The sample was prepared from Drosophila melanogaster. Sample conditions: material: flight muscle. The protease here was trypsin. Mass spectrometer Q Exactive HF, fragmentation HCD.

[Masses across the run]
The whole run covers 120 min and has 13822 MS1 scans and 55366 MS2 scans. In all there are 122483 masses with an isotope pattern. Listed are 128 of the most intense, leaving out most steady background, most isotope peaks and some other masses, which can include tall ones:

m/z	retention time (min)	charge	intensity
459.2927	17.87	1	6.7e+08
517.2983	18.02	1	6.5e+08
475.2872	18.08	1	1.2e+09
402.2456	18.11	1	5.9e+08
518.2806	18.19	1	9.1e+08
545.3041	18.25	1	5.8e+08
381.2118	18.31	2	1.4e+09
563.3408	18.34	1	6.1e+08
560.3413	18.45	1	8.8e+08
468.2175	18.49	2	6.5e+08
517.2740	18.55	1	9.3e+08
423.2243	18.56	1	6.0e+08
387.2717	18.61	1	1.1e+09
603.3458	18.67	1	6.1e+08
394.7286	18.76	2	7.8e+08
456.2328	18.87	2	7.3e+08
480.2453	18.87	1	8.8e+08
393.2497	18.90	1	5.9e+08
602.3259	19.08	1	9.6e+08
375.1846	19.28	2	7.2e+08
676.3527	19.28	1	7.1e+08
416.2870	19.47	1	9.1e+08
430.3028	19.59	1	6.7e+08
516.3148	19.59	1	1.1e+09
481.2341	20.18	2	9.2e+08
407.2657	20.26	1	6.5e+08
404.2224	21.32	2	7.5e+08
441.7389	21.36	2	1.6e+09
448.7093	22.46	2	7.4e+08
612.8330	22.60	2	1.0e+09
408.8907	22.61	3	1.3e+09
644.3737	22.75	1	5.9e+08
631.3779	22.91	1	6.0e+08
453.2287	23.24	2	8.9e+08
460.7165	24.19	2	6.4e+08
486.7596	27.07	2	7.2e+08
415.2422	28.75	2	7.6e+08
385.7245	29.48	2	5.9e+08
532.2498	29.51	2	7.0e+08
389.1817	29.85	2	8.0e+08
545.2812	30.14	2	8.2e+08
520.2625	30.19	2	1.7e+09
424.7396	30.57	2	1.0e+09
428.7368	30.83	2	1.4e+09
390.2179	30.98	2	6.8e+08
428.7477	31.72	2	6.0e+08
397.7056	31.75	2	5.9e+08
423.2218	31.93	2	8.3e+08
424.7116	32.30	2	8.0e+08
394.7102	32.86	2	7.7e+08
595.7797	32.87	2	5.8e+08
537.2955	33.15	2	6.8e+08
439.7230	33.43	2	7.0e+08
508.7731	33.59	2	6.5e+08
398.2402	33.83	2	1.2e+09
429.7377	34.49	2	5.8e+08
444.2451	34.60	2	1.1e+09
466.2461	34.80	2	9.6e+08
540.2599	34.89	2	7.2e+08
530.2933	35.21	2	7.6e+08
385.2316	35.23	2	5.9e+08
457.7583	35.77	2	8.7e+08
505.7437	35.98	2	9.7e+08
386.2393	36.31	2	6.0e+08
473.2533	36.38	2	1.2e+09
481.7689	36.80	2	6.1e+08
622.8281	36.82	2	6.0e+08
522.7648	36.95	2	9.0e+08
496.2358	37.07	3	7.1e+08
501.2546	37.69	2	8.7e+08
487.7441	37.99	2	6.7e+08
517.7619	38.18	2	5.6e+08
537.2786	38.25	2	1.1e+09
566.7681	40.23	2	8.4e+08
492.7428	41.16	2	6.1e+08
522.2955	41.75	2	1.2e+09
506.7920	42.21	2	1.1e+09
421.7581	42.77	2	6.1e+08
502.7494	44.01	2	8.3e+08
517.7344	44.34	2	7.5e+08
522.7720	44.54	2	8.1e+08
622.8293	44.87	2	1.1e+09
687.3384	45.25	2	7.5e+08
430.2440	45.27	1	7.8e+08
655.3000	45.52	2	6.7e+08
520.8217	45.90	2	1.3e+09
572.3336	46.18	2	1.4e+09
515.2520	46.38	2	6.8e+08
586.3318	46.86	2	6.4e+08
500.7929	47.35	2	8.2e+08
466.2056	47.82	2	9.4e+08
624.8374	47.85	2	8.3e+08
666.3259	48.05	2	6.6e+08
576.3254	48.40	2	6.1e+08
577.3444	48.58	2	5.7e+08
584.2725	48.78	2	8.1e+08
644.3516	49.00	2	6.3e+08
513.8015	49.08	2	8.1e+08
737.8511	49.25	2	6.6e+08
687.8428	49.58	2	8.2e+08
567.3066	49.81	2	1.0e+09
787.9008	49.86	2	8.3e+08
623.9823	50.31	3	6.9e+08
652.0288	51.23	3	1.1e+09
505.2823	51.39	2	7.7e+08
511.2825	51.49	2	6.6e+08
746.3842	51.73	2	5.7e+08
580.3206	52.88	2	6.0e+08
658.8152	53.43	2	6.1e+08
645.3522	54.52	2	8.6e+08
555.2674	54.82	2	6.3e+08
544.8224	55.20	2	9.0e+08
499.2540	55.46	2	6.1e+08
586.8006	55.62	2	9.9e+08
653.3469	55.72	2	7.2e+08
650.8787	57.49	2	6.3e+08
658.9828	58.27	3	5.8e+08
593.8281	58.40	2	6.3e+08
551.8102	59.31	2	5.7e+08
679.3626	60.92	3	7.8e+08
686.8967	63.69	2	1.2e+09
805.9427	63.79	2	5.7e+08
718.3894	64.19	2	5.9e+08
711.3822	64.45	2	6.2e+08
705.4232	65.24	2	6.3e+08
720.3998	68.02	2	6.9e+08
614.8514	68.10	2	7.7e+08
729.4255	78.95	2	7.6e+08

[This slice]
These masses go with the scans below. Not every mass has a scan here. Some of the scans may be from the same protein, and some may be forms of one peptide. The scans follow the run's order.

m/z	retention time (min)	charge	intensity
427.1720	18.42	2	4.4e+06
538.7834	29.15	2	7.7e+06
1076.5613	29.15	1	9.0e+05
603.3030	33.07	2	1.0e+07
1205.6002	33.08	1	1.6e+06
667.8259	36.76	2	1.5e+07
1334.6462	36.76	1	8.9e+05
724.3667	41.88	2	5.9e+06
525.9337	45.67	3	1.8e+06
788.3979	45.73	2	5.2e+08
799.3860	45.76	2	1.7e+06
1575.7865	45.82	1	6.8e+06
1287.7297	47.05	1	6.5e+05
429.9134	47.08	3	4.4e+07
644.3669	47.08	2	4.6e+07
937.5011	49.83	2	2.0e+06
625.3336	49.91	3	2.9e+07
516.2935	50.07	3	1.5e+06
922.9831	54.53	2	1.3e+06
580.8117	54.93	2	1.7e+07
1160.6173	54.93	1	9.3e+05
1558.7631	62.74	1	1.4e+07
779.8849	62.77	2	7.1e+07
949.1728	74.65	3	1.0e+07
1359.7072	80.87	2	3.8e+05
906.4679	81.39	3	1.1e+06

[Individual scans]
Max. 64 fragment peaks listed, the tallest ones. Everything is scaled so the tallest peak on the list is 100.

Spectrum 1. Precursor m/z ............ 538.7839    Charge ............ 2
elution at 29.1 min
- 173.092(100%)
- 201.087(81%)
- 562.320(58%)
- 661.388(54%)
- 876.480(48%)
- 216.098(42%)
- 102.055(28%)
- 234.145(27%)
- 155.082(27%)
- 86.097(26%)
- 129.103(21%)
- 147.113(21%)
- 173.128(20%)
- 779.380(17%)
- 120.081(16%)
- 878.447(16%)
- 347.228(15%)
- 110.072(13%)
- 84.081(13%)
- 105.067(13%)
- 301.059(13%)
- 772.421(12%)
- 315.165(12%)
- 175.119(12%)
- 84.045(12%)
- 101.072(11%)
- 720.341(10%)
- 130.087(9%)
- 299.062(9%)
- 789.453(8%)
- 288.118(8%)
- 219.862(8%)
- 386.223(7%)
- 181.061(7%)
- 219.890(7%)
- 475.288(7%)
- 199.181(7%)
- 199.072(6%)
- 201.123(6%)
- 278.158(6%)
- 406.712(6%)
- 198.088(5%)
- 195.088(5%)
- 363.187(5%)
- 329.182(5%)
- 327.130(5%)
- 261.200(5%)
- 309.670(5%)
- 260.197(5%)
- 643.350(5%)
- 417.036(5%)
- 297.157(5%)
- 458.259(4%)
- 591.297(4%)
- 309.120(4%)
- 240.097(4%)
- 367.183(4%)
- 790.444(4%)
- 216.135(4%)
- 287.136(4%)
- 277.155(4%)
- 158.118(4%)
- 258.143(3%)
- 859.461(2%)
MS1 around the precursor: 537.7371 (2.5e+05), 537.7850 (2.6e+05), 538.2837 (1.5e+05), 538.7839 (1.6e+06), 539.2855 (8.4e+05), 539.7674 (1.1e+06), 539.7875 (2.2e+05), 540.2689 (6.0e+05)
Sequence: AESQVSQLSK
Chance of being right: 99%
Also possible: n/a
What each peak is: a2 = 173.092, b2 = 201.087, y5 = 562.320, y6 = 661.388, y8 = 876.480, internal SQ = 216.098, E immonium = 102.055, y2 = 234.145, L/I immonium = 86.097, y1-H2O = 129.103, y1 = 147.113, internal LS-CO = 173.128, y3 = 347.228, K-NH3 immonium = 84.081, y7-NH3 = 772.421, internal SQV = 315.165, E-H2O immonium = 84.045, Q immonium = 101.072, y1-NH3 = 130.087, y7 = 789.453, b3 = 288.118, y7-H2O++ = 386.223, y4 = 475.288, internal LS = 201.123, internal SQ-H2O = 198.088, internal SQL = 329.182, internal SQV-H2O = 297.157, y4-NH3 = 458.259, y2-H2O = 216.135, y8-NH3 = 859.461

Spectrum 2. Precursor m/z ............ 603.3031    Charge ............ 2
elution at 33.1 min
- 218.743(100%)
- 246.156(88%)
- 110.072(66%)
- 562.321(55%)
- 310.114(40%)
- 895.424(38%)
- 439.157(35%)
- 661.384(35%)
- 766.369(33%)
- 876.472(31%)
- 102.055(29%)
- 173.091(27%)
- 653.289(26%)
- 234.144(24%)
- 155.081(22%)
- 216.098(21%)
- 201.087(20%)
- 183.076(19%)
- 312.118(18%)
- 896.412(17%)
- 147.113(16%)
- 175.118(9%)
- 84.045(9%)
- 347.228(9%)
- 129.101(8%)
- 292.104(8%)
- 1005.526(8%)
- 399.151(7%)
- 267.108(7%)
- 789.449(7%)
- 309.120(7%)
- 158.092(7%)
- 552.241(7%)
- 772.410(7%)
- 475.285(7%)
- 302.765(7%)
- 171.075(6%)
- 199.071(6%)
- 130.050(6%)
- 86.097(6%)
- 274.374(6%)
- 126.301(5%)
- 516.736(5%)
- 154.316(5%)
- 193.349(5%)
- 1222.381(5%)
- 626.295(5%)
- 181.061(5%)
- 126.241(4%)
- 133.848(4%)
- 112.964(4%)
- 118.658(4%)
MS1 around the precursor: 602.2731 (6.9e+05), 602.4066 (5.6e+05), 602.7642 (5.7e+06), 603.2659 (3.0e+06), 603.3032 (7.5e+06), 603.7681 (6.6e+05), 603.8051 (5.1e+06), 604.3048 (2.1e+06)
Against scan 1, this peptide measures about 129.04 Da heavier. Recurring here: scan 1's y1, y2, y3, y4, y5, y6, y7 and y8.
Sequence: EAESQVSQLSK
Chance of being right: 99%
Also possible: n/a
What each peak is: y5 = 562.321, y6 = 661.384, y8 = 876.472, a1 = 102.055, a2 = 173.091, y2 = 234.144, b2 = 201.087, b2-H2O = 183.076, b3-H2O = 312.118, y1 = 147.113, E-H2O immonium = 84.045, y3 = 347.228, y1-H2O = 129.101, y9 = 1005.526, b4-H2O = 399.151, y7 = 789.449, y7-NH3 = 772.410, y4 = 475.285, L/I immonium = 86.097

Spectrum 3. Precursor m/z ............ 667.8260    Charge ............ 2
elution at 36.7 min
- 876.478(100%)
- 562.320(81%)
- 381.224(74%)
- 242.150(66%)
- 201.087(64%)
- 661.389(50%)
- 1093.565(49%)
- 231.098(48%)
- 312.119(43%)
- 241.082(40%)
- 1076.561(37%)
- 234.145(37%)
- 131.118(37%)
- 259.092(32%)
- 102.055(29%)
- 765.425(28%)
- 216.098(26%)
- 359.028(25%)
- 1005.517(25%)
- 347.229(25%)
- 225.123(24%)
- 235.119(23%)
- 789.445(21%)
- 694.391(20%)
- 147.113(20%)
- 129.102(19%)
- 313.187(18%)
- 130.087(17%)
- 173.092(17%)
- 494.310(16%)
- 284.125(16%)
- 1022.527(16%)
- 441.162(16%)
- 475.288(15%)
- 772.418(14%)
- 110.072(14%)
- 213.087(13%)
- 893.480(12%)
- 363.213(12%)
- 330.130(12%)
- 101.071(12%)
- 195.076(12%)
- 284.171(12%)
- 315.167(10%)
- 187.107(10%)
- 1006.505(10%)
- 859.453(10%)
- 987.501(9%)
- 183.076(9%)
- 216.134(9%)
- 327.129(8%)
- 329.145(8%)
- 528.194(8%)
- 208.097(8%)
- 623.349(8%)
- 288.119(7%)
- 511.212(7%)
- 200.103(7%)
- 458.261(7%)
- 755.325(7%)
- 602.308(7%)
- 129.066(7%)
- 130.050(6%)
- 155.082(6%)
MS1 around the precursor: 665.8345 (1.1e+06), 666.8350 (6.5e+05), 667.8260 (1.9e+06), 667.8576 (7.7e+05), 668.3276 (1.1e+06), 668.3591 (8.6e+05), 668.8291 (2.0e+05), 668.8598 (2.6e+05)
Against scan 2, this peptide measures about 129.05 Da heavier. Recurring here: scan 2's y2, y3, y4, y5, y6, y7, y8 and y9. Moved by the same mass: that scan's b2 to 330.130 (b3 here).
Sequence: EEAESQVSQLSK
Chance of being right: 99%
Also possible: n/a
What each peak is: y8 = 876.478, y5 = 562.320, internal QL = 242.150, internal EA = 201.087, y6 = 661.389, a2 = 231.098, b3-H2O = 312.119, b2-H2O = 241.082, y10 = 1076.561, y2 = 234.145, b2 = 259.092, a1 = 102.055, internal SQ = 216.098, y9 = 1005.517, y3 = 347.229, y7 = 789.445, y1 = 147.113, y1-H2O = 129.102, y1-NH3 = 130.087, internal EA-CO = 173.092, b4-H2O = 441.162, y4 = 475.288, y7-NH3 = 772.418, b3 = 330.130, Q immonium = 101.071, internal SQV = 315.167, internal VS = 187.107, y8-NH3 = 859.453, internal EA-H2O = 183.076, y2-H2O = 216.134, b5-H2O = 528.194, internal AES = 288.119, y4-NH3 = 458.261, b7-H2O = 755.325

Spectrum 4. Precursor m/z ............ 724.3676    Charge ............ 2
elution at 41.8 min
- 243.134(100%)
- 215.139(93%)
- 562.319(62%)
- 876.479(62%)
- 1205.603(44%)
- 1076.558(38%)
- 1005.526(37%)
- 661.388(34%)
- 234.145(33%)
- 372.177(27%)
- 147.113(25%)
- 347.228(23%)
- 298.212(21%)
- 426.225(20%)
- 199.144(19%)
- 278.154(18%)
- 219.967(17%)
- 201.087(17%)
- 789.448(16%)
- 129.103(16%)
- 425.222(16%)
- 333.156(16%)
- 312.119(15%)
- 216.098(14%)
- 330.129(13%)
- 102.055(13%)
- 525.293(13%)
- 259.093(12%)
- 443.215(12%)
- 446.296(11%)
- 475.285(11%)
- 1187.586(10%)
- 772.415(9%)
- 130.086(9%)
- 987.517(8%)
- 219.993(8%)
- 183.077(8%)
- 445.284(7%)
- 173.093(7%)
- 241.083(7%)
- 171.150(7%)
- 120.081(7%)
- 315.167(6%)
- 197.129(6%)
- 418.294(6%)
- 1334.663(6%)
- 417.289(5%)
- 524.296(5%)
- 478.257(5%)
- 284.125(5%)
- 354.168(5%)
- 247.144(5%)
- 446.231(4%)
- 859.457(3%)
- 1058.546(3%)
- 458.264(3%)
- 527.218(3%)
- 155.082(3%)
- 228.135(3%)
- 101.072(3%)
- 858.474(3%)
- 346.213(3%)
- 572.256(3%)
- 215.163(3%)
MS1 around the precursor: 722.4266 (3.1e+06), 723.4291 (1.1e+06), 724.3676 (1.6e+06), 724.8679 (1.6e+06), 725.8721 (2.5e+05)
Against scan 3, the neutral mass is about 113.08 Da heavier. Recurring here: scan 3's y3, y4, y5, y6, y7, y8, y9 and y10. Shifted by that mass: that scan's b2 to 372.177 (b3 here), b3 to 443.215 (b4 here).
Sequence: LEEAESQVSQLSK
Chance of being right: 99%
Also possible: n/a
What each peak is: b2 = 243.134, a2 = 215.139, y5 = 562.319, y8 = 876.479, y11 = 1205.603, y10 = 1076.558, y9 = 1005.526, y6 = 661.388, y2 = 234.145, b3 = 372.177, y1 = 147.113, y3 = 347.228, internal EA = 201.087, y7 = 789.448, y1-H2O = 129.103, internal EEA-H2O = 312.119, internal SQ = 216.098, internal EEA = 330.129, E immonium = 102.055, internal EE = 259.093, b4 = 443.215, y4 = 475.285, y11-H2O = 1187.586, y7-NH3 = 772.415, y1-NH3 = 130.086, y9-H2O = 987.517, internal EA-H2O = 183.077, internal EA-CO = 173.093, internal EE-H2O = 241.083, internal SQV = 315.167, b3-H2O = 354.168, y8-NH3 = 859.457, y10-H2O = 1058.546, y4-NH3 = 458.264, internal QV = 228.135, Q immonium = 101.072, y8-H2O = 858.474, b5 = 572.256

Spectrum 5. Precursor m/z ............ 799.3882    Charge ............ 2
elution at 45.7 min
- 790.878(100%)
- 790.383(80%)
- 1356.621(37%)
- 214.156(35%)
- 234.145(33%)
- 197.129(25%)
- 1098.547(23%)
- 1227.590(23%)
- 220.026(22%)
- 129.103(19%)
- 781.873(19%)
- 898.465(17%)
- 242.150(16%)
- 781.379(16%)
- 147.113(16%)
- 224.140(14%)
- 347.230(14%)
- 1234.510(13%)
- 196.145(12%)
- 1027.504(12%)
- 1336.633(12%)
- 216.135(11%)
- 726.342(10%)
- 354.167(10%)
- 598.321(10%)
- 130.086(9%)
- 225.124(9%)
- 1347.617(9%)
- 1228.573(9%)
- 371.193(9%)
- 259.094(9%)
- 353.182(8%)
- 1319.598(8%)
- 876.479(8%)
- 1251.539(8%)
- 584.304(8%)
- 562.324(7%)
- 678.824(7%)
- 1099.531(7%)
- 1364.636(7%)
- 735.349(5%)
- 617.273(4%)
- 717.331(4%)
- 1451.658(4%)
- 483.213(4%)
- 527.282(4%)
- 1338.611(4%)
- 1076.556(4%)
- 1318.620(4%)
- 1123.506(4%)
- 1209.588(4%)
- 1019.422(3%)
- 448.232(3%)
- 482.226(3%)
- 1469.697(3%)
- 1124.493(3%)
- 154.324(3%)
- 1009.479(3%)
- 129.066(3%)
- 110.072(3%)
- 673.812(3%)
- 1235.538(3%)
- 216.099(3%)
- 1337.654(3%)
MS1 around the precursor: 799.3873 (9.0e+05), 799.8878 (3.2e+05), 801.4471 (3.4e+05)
Against scan 4, this peptide measures about 150.04 Da heavier. Shared peaks include scan 4's y1, y2, y3, y5 and y8.
Sequence: QLEEAESQVSQLSK, carrying a sodium ion in place of a proton (+21.982 Da) at an undetermined site
Chance of being right: 90%
Also possible: n/a
What each peak is: precursor-NH3++ = 790.878, precursor-H2O++ = 790.383, y12 = 1356.621, a2 = 214.156, y2 = 234.145, y10 = 1098.547, y11 = 1227.590, y1-H2O = 129.103, b2 = 242.150, y1 = 147.113, b2-H2O = 224.140, y3 = 347.230, b11-NH3 = 1234.510, y9 = 1027.504, a12 = 1336.633, y2-H2O = 216.135, y13-H2O++ = 726.342, b3-NH3 = 354.167, y1-NH3 = 130.086, b2-NH3 = 225.124, b12-NH3 = 1347.617, b3 = 371.193, internal EE = 259.094, b3-H2O = 353.182, y8 = 876.479, b11 = 1251.539, y5 = 562.324, y12++ = 678.824, b12 = 1364.636, y13++ = 735.349, b13 = 1451.658, b4-NH3 = 483.213, y12-H2O = 1338.611, b10 = 1123.506, y11-H2O = 1209.588, b9-NH3 = 1019.422, b4-H2O = 482.226, y13 = 1469.697, y9-H2O = 1009.479, internal SQ = 216.099

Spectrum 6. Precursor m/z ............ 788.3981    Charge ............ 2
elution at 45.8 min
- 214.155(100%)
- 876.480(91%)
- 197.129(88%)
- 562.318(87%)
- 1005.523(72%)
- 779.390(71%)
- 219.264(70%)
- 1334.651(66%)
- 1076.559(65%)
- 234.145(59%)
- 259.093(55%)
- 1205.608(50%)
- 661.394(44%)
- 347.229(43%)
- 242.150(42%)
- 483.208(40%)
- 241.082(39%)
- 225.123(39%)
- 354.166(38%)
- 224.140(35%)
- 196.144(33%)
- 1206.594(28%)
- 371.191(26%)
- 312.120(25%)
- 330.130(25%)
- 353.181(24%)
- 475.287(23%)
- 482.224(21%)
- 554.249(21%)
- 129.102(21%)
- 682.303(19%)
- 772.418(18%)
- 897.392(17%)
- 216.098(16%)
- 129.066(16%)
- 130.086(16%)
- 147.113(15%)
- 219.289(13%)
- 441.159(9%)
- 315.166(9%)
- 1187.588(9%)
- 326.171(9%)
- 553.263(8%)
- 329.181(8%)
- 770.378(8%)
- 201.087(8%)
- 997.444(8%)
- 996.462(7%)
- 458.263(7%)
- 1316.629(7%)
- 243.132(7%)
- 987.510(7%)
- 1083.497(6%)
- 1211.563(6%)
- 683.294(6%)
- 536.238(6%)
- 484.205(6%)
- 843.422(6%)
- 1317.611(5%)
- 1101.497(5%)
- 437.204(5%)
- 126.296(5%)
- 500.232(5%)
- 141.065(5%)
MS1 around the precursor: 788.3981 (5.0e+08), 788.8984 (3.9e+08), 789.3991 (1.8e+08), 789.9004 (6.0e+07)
Compared with scan 5, the neutral mass is about 21.98 Da lighter. Recurring here: scan 5's b2, b3, y1, y2, y3, y5 and y8. Moved by the same mass: that scan's y9 to 1005.523, y10 to 1076.559, y11 to 1205.608, y12 to 1334.651.
Sequence: QLEEAESQVSQLSK
Chance of being right: 99%
Also possible: n/a
What each peak is: a2 = 214.155, y8 = 876.480, y5 = 562.318, y9 = 1005.523, precursor-H2O++ = 779.390, y12 = 1334.651, y10 = 1076.559, y2 = 234.145, internal EE = 259.093, y11 = 1205.608, y6 = 661.394, y3 = 347.229, b2 = 242.150, b4-NH3 = 483.208, internal EE-H2O = 241.082, b2-NH3 = 225.123, b3-NH3 = 354.166, b2-H2O = 224.140, b3 = 371.191, internal EEA-H2O = 312.120, internal EEA = 330.130, b3-H2O = 353.181, y4 = 475.287, b4-H2O = 482.224, b5-NH3 = 554.249, y1-H2O = 129.102, b6-H2O = 682.303, y7-NH3 = 772.418, b8-H2O = 897.392, internal SQ = 216.098, y1-NH3 = 130.086, y1 = 147.113, internal SQV = 315.166, y11-H2O = 1187.588, b5-H2O = 553.263, internal SQL = 329.181, internal EA = 201.087, b9-NH3 = 997.444, b9-H2O = 996.462, y4-NH3 = 458.263, y12-H2O = 1316.629, internal LE = 243.132, y9-H2O = 987.510, b10-H2O = 1083.497, b11-H2O = 1211.563, b6-NH3 = 683.294, y12-NH3 = 1317.611, b10 = 1101.497, b4 = 500.232

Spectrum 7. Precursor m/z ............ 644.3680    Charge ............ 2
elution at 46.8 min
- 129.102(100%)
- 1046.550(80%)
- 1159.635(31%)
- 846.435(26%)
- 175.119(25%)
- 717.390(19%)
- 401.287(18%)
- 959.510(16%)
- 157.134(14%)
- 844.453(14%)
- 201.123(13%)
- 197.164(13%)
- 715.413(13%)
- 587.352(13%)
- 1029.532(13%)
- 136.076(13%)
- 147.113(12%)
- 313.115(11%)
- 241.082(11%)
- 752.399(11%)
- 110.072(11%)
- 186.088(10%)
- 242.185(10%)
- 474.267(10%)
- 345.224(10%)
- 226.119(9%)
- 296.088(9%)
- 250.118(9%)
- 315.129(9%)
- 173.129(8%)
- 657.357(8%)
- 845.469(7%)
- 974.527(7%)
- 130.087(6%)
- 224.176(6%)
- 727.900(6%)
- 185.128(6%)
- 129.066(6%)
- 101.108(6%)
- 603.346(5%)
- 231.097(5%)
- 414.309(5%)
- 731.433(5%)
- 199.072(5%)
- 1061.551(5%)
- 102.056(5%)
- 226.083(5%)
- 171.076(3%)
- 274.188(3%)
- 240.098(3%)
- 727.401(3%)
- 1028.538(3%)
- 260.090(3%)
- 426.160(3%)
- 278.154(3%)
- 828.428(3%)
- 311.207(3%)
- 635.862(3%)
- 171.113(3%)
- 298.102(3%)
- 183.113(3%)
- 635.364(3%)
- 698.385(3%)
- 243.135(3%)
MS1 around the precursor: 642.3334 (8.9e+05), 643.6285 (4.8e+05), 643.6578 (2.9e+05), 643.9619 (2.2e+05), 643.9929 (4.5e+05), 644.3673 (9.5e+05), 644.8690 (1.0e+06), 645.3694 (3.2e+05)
Sequence: KLSIENSDLLR
Chance of being right: 99%
Also possible: n/a
What each peak is: y9 = 1046.550, y10 = 1159.635, y7 = 846.435, y1 = 175.119, y6 = 717.390, y3 = 401.287, y8 = 959.510, y9-NH3 = 1029.532, b2 = 242.185, b2-H2O = 224.176, a1 = 101.108, y5 = 603.346, E immonium = 102.056, y9-H2O = 1028.538, y7-H2O = 828.428, b3-H2O = 311.207, precursor-NH3++ = 635.862, precursor-H2O++ = 635.364

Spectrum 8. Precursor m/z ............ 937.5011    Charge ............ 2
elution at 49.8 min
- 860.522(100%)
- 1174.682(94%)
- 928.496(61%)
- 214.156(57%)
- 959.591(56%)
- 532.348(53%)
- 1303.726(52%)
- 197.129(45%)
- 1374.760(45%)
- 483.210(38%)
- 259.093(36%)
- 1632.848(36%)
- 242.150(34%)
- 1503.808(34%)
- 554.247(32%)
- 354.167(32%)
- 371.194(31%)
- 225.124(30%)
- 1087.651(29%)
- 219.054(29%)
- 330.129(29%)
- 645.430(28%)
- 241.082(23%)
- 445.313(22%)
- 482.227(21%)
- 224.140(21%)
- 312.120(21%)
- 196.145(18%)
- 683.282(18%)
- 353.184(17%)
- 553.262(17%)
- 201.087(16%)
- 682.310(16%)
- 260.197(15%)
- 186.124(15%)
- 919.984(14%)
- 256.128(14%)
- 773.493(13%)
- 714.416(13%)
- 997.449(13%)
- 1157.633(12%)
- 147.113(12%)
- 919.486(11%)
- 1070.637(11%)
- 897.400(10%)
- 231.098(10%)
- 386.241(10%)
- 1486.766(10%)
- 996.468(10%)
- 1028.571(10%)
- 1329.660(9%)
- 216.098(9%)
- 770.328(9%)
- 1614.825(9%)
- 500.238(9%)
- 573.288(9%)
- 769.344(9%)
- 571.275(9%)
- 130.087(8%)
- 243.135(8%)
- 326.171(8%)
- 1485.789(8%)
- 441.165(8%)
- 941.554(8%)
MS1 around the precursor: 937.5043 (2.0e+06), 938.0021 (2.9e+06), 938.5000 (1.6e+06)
Relative to scan 6, this peptide measures about 298.21 Da heavier. The peaks in common include scan 6's b2, b3, b4 and y1. Moved by the same mass: scan 6's y2 to 532.348 (y4 here), y3 to 645.430 (y5 here), y4 to 773.493 (y6 here), y5 to 860.522 (y7 here), y6 to 959.591 (y8 here).
Sequence: QLEEAESQVSQLSK(cam)IK
Chance of being right: 90%
Also possible: n/a
What each peak is: y7 = 860.522, y10 = 1174.682, precursor-H2O++ = 928.496, a2 = 214.156, y8 = 959.591, y4 = 532.348, y11 = 1303.726, y12 = 1374.760, b4-NH3 = 483.210, internal EE = 259.093, y14 = 1632.848, b2 = 242.150, y13 = 1503.808, b5-NH3 = 554.247, b3-NH3 = 354.167, b3 = 371.194, b2-NH3 = 225.124, y9 = 1087.651, internal EEA = 330.129, y5 = 645.430, internal EE-H2O = 241.082, y3 = 445.313, b4-H2O = 482.227, b2-H2O = 224.140, internal EEA-H2O = 312.120, b3-H2O = 353.184, b5-H2O = 553.262, internal EA = 201.087, b6-H2O = 682.310, y2 = 260.197, y6 = 773.493, b9-NH3 = 997.449, y1 = 147.113, b8-H2O = 897.400, internal EE-CO = 231.098, internal LSK(cam) = 386.241, y13-NH3 = 1486.766, b9-H2O = 996.468, internal SQ = 216.098, b7-NH3 = 770.328, b4 = 500.238, b7-H2O = 769.344, b5 = 571.275, y1-NH3 = 130.087, internal LE = 243.135, y13-H2O = 1485.789

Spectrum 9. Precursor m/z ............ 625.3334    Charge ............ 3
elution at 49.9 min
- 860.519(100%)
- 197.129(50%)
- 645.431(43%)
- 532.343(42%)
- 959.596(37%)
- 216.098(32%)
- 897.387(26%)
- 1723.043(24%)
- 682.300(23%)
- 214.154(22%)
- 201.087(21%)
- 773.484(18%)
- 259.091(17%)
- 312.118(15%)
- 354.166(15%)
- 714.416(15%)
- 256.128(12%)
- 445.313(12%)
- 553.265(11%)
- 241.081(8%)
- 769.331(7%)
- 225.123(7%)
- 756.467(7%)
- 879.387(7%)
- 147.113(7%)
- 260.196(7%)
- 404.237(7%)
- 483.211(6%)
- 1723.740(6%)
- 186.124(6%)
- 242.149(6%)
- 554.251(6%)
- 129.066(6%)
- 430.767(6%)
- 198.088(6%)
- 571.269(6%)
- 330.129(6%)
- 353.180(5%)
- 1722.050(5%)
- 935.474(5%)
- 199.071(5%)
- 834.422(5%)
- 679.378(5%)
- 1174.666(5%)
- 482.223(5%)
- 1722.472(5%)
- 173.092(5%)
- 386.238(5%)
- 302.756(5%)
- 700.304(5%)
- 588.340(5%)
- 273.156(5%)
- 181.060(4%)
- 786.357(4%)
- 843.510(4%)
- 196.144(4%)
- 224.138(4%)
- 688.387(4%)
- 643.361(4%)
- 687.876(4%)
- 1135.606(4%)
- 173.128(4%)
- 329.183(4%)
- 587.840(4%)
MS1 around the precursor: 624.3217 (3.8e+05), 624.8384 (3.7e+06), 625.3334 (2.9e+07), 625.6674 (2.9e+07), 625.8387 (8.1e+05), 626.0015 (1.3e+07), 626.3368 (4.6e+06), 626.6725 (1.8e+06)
Same neutral mass as scan 8, in a different charge state and at about the same time. The peaks in common include that scan's y2, y3, y4, y5, y6, y7, y8 and y10.
Sequence: QLEEAESQVSQLSK(cam)IK
Chance of being right: 90%
Also possible: n/a
What each peak is: y7 = 860.519, y5 = 645.431, y4 = 532.343, y8 = 959.596, internal SQ = 216.098, b8-H2O = 897.387, b6-H2O = 682.300, a2 = 214.154, internal EA = 201.087, y6 = 773.484, internal EE = 259.091, internal EEA-H2O = 312.118, b3-NH3 = 354.166, y3 = 445.313, b5-H2O = 553.265, internal EE-H2O = 241.081, b7-H2O = 769.331, b2-NH3 = 225.123, y6-NH3 = 756.467, y1 = 147.113, y2 = 260.196, b4-NH3 = 483.211, b2 = 242.149, b5-NH3 = 554.251, y7++ = 430.767, internal SQ-H2O = 198.088, b5 = 571.269, internal EEA = 330.129, b3-H2O = 353.180, y12-NH3++ = 679.378, y10 = 1174.666, b4-H2O = 482.223, internal EA-CO = 173.092, internal LSK(cam) = 386.238, b6 = 700.304, y10++ 13C = 588.340, internal SK(cam) = 273.156, b2-H2O = 224.138, y11-H2O++ = 643.361, y12++ = 687.876, internal SQL = 329.183, y10++ = 587.840

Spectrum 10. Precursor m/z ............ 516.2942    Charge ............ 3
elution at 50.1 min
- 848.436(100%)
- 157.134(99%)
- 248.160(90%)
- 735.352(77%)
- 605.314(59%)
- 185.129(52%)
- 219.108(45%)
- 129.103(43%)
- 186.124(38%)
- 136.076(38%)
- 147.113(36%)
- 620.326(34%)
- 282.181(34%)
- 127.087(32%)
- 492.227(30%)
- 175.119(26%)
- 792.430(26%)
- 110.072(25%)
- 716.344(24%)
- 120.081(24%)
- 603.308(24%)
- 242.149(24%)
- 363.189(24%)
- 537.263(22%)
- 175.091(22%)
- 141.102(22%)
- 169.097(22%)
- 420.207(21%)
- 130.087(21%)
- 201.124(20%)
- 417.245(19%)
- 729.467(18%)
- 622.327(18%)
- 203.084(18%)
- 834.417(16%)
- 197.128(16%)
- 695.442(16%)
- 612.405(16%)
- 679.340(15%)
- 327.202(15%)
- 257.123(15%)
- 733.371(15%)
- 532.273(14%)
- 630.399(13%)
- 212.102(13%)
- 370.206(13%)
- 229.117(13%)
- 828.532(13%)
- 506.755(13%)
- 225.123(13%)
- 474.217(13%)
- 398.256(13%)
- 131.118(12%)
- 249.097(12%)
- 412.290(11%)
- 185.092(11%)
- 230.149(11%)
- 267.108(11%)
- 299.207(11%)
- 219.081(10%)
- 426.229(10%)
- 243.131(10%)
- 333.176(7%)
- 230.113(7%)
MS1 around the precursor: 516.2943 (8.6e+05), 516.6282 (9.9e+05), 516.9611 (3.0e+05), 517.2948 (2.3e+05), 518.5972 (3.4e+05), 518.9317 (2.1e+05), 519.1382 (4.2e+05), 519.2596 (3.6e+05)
Sequence: IK(cam)ISLTTQLEDTK
Chance of being right: 65%
Also possible: (cam)-IKISLTTQLEDTK (prob. 10%)
Same sequence; the site is what is uncertain.
What each peak is (first sequence): y2 = 248.160, y5 = 605.314, y1-H2O = 129.103, y1 = 147.113, b2-NH3 = 282.181, y4 = 492.227, y6-NH3 = 716.344, y3 = 363.189, b2-H2O++ = 141.102, y1-NH3 = 130.087, y7 = 834.417, b6-H2O = 695.442, b5 = 612.405, y6 = 733.371, y4-H2O = 474.217, b3 = 412.290, y2-H2O = 230.149, b2 = 299.207

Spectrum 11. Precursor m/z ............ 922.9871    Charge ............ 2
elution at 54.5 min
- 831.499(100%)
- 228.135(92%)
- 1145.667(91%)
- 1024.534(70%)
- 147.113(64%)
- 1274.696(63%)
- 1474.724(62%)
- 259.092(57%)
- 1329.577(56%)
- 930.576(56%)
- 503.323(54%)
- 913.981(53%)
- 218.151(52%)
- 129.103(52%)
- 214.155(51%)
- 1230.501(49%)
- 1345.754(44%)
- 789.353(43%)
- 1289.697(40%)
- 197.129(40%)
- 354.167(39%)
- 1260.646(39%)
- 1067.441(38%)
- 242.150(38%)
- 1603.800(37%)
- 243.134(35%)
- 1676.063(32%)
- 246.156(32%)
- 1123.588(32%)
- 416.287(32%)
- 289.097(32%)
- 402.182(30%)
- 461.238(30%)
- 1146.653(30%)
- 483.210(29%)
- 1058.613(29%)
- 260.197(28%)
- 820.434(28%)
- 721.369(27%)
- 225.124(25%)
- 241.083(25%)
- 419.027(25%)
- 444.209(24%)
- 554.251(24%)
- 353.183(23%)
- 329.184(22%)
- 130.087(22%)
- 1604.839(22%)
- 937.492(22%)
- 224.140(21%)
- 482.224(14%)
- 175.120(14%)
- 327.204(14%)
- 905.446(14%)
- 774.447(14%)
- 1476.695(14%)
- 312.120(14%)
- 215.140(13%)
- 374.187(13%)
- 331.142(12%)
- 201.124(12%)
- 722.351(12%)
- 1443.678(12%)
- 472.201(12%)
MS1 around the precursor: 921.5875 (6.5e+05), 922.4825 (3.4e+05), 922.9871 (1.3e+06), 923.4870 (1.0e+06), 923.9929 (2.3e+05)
Relative to scan 9, the neutral mass is about 29.02 Da lighter. Recurring here: that scan's b2, y1 and y2. Moved by the same mass: that scan's y3 to 416.287, y4 to 503.323, y7 to 831.499, y8 to 930.576, y10 to 1145.667.
Sequence: QLEEAESQVSQLSK(fo)IK
Chance of being right: 90%
Also possible: n/a
What each peak is: y7 = 831.499, internal QV = 228.135, y10 = 1145.667, y1 = 147.113, y11 = 1274.696, internal EE = 259.092, y8 = 930.576, y4 = 503.323, precursor-H2O++ = 913.981, y1-H2O = 129.103, a2 = 214.155, y12 = 1345.754, b3-NH3 = 354.167, b2 = 242.150, y14 = 1603.800, internal LE = 243.134, y3 = 416.287, b4-NH3 = 483.210, y9 = 1058.613, y2 = 260.197, b2-NH3 = 225.124, internal EE-H2O = 241.083, internal ESQV = 444.209, b5-NH3 = 554.251, b3-H2O = 353.183, internal SQL = 329.184, y1-NH3 = 130.087, b2-H2O = 224.140, b4-H2O = 482.224, internal LE-CO = 215.140, internal LS = 201.124

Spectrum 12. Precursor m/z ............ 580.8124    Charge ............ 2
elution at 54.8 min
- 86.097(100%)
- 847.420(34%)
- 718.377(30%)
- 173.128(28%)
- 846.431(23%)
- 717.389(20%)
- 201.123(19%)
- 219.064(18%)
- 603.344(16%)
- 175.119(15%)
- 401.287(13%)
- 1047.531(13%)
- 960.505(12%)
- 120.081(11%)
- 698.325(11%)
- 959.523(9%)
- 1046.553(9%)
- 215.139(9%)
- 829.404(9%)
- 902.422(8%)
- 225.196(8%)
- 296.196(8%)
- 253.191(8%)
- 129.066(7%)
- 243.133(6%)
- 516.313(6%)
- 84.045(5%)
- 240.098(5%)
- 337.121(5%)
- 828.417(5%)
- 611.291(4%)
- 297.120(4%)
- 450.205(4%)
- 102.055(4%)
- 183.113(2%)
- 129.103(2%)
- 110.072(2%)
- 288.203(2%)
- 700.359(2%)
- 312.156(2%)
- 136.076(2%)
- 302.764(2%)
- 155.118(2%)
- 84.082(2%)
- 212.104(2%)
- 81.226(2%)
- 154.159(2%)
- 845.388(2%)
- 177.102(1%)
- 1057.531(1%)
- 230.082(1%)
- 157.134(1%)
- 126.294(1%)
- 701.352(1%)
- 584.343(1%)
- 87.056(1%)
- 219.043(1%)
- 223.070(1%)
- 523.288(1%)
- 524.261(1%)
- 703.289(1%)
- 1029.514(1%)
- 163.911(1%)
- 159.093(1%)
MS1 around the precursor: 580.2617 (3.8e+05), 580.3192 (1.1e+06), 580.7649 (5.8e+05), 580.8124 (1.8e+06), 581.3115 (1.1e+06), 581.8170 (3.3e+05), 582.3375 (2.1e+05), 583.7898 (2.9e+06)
Against scan 7, this peptide measures about 127.11 Da lighter. Shared peaks include scan 7's y1, y3 and y5.
Sequence: LSIEN(deam)SDLLR
Chance of being right: 95%
Also possible: n/a
What each peak is: L/I immonium = 86.097, y7 = 847.420, y6 = 718.377, a2 = 173.128, b2 = 201.123, y5 = 603.344, y1 = 175.119, y3 = 401.287, y9 = 1047.531, y8 = 960.505, internal IE-CO = 215.139, y7-H2O = 829.404, b3-H2O = 296.196, internal IE = 243.133, y4 = 516.313, E-H2O immonium = 84.045, E immonium = 102.055, b2-H2O = 183.113, y2 = 288.203, y6-H2O = 700.359, y6-NH3 = 701.352, y9-H2O = 1029.514

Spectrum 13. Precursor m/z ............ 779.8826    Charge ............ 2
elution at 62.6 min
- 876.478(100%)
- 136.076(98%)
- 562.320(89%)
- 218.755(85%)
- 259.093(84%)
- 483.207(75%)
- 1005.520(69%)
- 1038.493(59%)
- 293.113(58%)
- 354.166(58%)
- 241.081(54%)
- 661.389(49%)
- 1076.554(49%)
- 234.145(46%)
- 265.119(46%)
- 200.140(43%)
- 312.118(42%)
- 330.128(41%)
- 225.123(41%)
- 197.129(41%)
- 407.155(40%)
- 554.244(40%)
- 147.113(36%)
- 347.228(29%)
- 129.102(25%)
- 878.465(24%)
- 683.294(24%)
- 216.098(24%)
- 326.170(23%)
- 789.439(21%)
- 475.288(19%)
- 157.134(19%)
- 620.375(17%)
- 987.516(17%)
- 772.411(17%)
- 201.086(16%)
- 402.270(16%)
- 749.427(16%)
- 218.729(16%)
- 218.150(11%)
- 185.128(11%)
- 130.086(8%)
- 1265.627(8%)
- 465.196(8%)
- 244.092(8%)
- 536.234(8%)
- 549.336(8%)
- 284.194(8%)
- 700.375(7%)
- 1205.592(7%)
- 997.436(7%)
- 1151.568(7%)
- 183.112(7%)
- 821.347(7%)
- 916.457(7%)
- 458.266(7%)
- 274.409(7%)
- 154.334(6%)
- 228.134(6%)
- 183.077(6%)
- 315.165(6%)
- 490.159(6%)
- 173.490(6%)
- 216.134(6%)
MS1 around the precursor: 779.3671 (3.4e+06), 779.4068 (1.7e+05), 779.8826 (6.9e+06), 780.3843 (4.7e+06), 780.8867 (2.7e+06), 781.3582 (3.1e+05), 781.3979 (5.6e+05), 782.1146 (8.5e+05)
Compared with scan 6, the neutral mass is about 17.03 Da lighter. The peaks in common include scan 6's y3, y4, y5, y6, y8, y9, y10 and y11. Shifted by that mass: scan 6's b2 to 225.123, b3 to 354.166, b4 to 483.207.
Sequence: (pyro)-QLEEAESQVSQLSK
Chance of being right: 99%
Also possible: n/a
What each peak is: y8 = 876.478, y5 = 562.320, internal EE = 259.093, b4 = 483.207, y9 = 1005.520, b3 = 354.166, internal EE-H2O = 241.081, y6 = 661.389, y10 = 1076.554, y2 = 234.145, internal QV-CO = 200.140, internal EEA-H2O = 312.118, internal EEA = 330.128, b2 = 225.123, a2 = 197.129, b5 = 554.244, y1 = 147.113, y3 = 347.228, y1-H2O = 129.102, b6 = 683.294, internal SQ = 216.098, a3 = 326.170, y7 = 789.439, y4 = 475.288, y9-H2O = 987.516, y7-NH3 = 772.411, internal EA = 201.086, y1-NH3 = 130.086, b4-H2O = 465.196, b5-H2O = 536.234, y11 = 1205.592, b9 = 997.436, y4-NH3 = 458.266, internal QV = 228.134, internal EA-H2O = 183.077, internal SQV = 315.165, y2-H2O = 216.134
Apparently also in the isolation window: YENIC(cam)EEAFALAK, charge 2, m/z 779.37; its peaks: y2 = 218.150, b2 = 293.113, y4 = 402.270, b3 = 407.155, y5 = 549.336, y6 = 620.375, y8 = 878.465, y9 = 1038.493, y10 = 1151.568, y11 = 1265.627

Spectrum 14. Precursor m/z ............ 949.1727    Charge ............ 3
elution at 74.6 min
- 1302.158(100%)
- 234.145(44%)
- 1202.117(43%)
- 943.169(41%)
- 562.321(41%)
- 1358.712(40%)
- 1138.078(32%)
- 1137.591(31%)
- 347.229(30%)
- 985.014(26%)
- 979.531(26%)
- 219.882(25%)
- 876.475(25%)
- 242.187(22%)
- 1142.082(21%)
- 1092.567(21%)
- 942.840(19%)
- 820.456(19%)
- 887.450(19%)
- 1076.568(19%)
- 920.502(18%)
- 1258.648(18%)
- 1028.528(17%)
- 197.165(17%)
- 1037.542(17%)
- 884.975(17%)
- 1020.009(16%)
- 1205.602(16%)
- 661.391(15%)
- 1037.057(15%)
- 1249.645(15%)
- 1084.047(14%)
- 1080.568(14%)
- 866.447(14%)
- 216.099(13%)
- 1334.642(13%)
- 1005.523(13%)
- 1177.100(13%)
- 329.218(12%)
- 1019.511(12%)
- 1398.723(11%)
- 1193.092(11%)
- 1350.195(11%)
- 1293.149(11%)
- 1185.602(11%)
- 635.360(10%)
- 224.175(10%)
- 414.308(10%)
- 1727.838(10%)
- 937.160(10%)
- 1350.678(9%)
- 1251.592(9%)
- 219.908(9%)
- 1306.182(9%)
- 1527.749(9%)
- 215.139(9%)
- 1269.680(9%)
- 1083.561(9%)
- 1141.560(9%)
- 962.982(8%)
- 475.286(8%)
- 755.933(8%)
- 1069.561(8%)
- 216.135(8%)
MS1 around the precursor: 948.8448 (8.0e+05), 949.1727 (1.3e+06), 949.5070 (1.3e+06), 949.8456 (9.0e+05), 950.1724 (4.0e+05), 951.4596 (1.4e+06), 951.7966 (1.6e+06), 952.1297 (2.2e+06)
Sequence: KLSIENSDLLRQLEEAESQVSQLSK via the M+1 peak
Chance of being right: 99%
Also possible: n/a
What each peak is: y23++ = 1302.158, y2 = 234.145, y21++ = 1202.117, precursor-NH3+++ = 943.169, y5 = 562.321, y24++ = 1358.712, y20++ = 1137.591, y3 = 347.229, b17++ = 985.014, y17++ = 979.531, y8 = 876.475, b2 = 242.187, b20++ = 1142.082, b19++ = 1092.567, precursor-H2O+++ = 942.840, b14++ = 820.456, b8 = 887.450, y10 = 1076.568, b16++ = 920.502, y22++ = 1258.648, b18++ = 1028.528, b15++ = 884.975, b18-NH3++ = 1020.009, y11 = 1205.602, y6 = 661.391, y18++ = 1037.057, b22++ = 1249.645, b19-NH3++ = 1084.047, y19++ = 1080.568, y15++ = 866.447, internal SQ = 216.099, y12 = 1334.642, y9 = 1005.523, b21-NH3++ = 1177.100, b3 = 329.218, y21-H2O++ = 1193.092, y24-NH3++ = 1350.195, y23-H2O++ = 1293.149, b21++ = 1185.602, b11++ = 635.360, b2-H2O = 224.175, b23++ = 1306.182, b19-H2O++ = 1083.561, y4 = 475.286, b13++ = 755.933, y2-H2O = 216.135

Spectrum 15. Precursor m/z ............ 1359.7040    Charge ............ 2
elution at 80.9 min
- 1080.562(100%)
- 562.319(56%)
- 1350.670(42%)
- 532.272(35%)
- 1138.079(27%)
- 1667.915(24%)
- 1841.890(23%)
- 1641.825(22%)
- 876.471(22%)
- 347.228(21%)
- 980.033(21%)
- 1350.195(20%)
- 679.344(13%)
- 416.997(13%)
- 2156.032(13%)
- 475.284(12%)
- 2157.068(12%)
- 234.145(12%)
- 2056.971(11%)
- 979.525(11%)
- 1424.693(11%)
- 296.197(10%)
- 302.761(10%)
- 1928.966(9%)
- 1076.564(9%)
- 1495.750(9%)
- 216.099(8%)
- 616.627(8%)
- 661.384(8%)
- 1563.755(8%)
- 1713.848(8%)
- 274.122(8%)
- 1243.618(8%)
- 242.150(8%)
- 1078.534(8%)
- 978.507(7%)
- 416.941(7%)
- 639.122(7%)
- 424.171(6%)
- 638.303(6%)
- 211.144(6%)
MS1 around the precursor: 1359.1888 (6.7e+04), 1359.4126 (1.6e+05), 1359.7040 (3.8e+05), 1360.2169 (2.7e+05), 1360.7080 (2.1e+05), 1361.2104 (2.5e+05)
Sequence: LSIEN(deam)SDLLRQLEEAESQVSQLSK via the M+1 peak
Chance of being right: 85%
Also possible: n/a
What each peak is: y19++ = 1080.562, y5 = 562.319, precursor-NH3++ = 1350.670, y20++ = 1138.079, b16 = 1841.890, b14 = 1641.825, y8 = 876.471, y3 = 347.228, y17++ 13C = 980.033, precursor-H2O++ = 1350.195, b19 = 2156.032, y4 = 475.284, y2 = 234.145, b18 = 2056.971, y17++ = 979.525, b3-H2O = 296.197, b17 = 1928.966, y10 = 1076.564, b13-NH3 = 1495.750, internal SQ = 216.099, y6 = 661.384, y15-H2O = 1713.848, internal QL = 242.150, b19++ = 1078.534

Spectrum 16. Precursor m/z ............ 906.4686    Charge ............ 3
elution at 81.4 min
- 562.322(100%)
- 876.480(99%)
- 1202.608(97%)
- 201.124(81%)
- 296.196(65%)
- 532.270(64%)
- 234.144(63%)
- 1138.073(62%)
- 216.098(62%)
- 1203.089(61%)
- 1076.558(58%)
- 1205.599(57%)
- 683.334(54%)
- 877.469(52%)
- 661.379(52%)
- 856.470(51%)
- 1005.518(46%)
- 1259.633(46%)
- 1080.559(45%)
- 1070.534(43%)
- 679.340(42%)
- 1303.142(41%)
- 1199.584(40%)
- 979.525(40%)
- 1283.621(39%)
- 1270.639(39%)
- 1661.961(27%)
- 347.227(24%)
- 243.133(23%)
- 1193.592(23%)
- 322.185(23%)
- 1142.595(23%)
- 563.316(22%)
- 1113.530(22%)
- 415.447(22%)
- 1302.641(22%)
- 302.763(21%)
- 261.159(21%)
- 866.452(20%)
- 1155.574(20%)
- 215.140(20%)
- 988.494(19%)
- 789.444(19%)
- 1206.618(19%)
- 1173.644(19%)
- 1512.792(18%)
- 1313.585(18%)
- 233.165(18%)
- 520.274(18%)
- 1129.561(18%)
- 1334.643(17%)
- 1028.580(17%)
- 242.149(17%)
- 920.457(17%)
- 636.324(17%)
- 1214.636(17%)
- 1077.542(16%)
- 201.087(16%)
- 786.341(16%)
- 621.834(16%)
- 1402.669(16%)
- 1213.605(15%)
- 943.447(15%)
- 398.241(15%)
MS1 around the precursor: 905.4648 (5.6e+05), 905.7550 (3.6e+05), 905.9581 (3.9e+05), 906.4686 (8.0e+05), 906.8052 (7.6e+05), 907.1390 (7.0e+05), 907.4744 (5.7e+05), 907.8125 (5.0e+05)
Relative to scan 6, this peptide measures about 1141.60 Da heavier. The peaks in common include scan 6's y3, y5, y6, y8, y9, y10, y11 and y12. Shifted by that mass: scan 6's b3 to 1512.792 (b13 here).
Sequence: LSIEN(deam)SDLLRQLEEAESQVSQLSK
Chance of being right: 99%
Also possible: n/a
What each peak is: y5 = 562.322, y8 = 876.480, y21++ = 1202.608, b2 = 201.124, b3-H2O = 296.196, y2 = 234.144, y20++ = 1138.073, internal SQ = 216.098, y10 = 1076.558, y11 = 1205.599, y6 = 661.379, y9 = 1005.518, y19++ = 1080.559, y23++ 13C = 1303.142, y17++ = 979.525, b11 = 1270.639, y3 = 347.227, internal IE = 243.133, y21-H2O++ = 1193.592, b10 = 1142.595, b20-NH3++ = 1113.530, y23++ = 1302.641, y15++ = 866.452, internal IE-CO = 215.140, y9-NH3 = 988.494, y7 = 789.444, b13 = 1512.792, y20-NH3++ = 1129.561, y12 = 1334.643, internal QL = 242.149, internal EA = 201.087

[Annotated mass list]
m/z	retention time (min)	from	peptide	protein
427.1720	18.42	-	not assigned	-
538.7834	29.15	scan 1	AESQVSQLSK	Mhc
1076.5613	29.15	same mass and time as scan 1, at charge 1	AESQVSQLSK	Mhc
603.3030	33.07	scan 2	EAESQVSQLSK	Mhc
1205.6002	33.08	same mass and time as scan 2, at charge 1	EAESQVSQLSK	Mhc
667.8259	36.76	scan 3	EEAESQVSQLSK	Mhc
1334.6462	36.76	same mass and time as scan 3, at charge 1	EEAESQVSQLSK	Mhc
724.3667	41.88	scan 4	LEEAESQVSQLSK	Mhc
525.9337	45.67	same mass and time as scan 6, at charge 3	QLEEAESQVSQLSK	Mhc
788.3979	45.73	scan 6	QLEEAESQVSQLSK	Mhc
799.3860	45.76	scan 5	QLEEAESQVSQLSK plus a sodium ion in place of a proton (+21.982 Da), site not determined	Mhc
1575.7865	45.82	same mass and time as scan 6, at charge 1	QLEEAESQVSQLSK	Mhc
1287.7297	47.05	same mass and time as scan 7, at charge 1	KLSIENSDLLR	Mhc
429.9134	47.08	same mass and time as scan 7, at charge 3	KLSIENSDLLR	Mhc
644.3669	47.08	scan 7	KLSIENSDLLR	Mhc
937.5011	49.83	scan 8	QLEEAESQVSQLSK(cam)IK	Mhc
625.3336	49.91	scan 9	QLEEAESQVSQLSK(cam)IK	Mhc
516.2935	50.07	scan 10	IK(cam)ISLTTQLEDTK (uncertain)	Mhc, if the peptide is right
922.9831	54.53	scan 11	QLEEAESQVSQLSK(fo)IK	Mhc
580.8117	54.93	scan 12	LSIEN(deam)SDLLR	Mhc
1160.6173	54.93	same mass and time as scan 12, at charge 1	LSIEN(deam)SDLLR	Mhc
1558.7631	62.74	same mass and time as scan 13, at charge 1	(pyro)-QLEEAESQVSQLSK	Mhc
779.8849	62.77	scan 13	(pyro)-QLEEAESQVSQLSK	Mhc
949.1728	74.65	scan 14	KLSIENSDLLRQLEEAESQVSQLSK via the M+1 peak	Mhc
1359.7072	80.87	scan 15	LSIEN(deam)SDLLRQLEEAESQVSQLSK via the M+1 peak	Mhc
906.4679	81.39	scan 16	LSIEN(deam)SDLLRQLEEAESQVSQLSK	Mhc

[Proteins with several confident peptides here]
- Scans 1, 2, 3, 4, 5, 6, 7, 8, 9, 11, 12, 13, 14, 15 and 16: 10 peptides of Myosin heavy chain, muscle (Mhc, P05661). These scans cover residues 1278-1304 of its 1962 residues. Scan 10 may belong here too.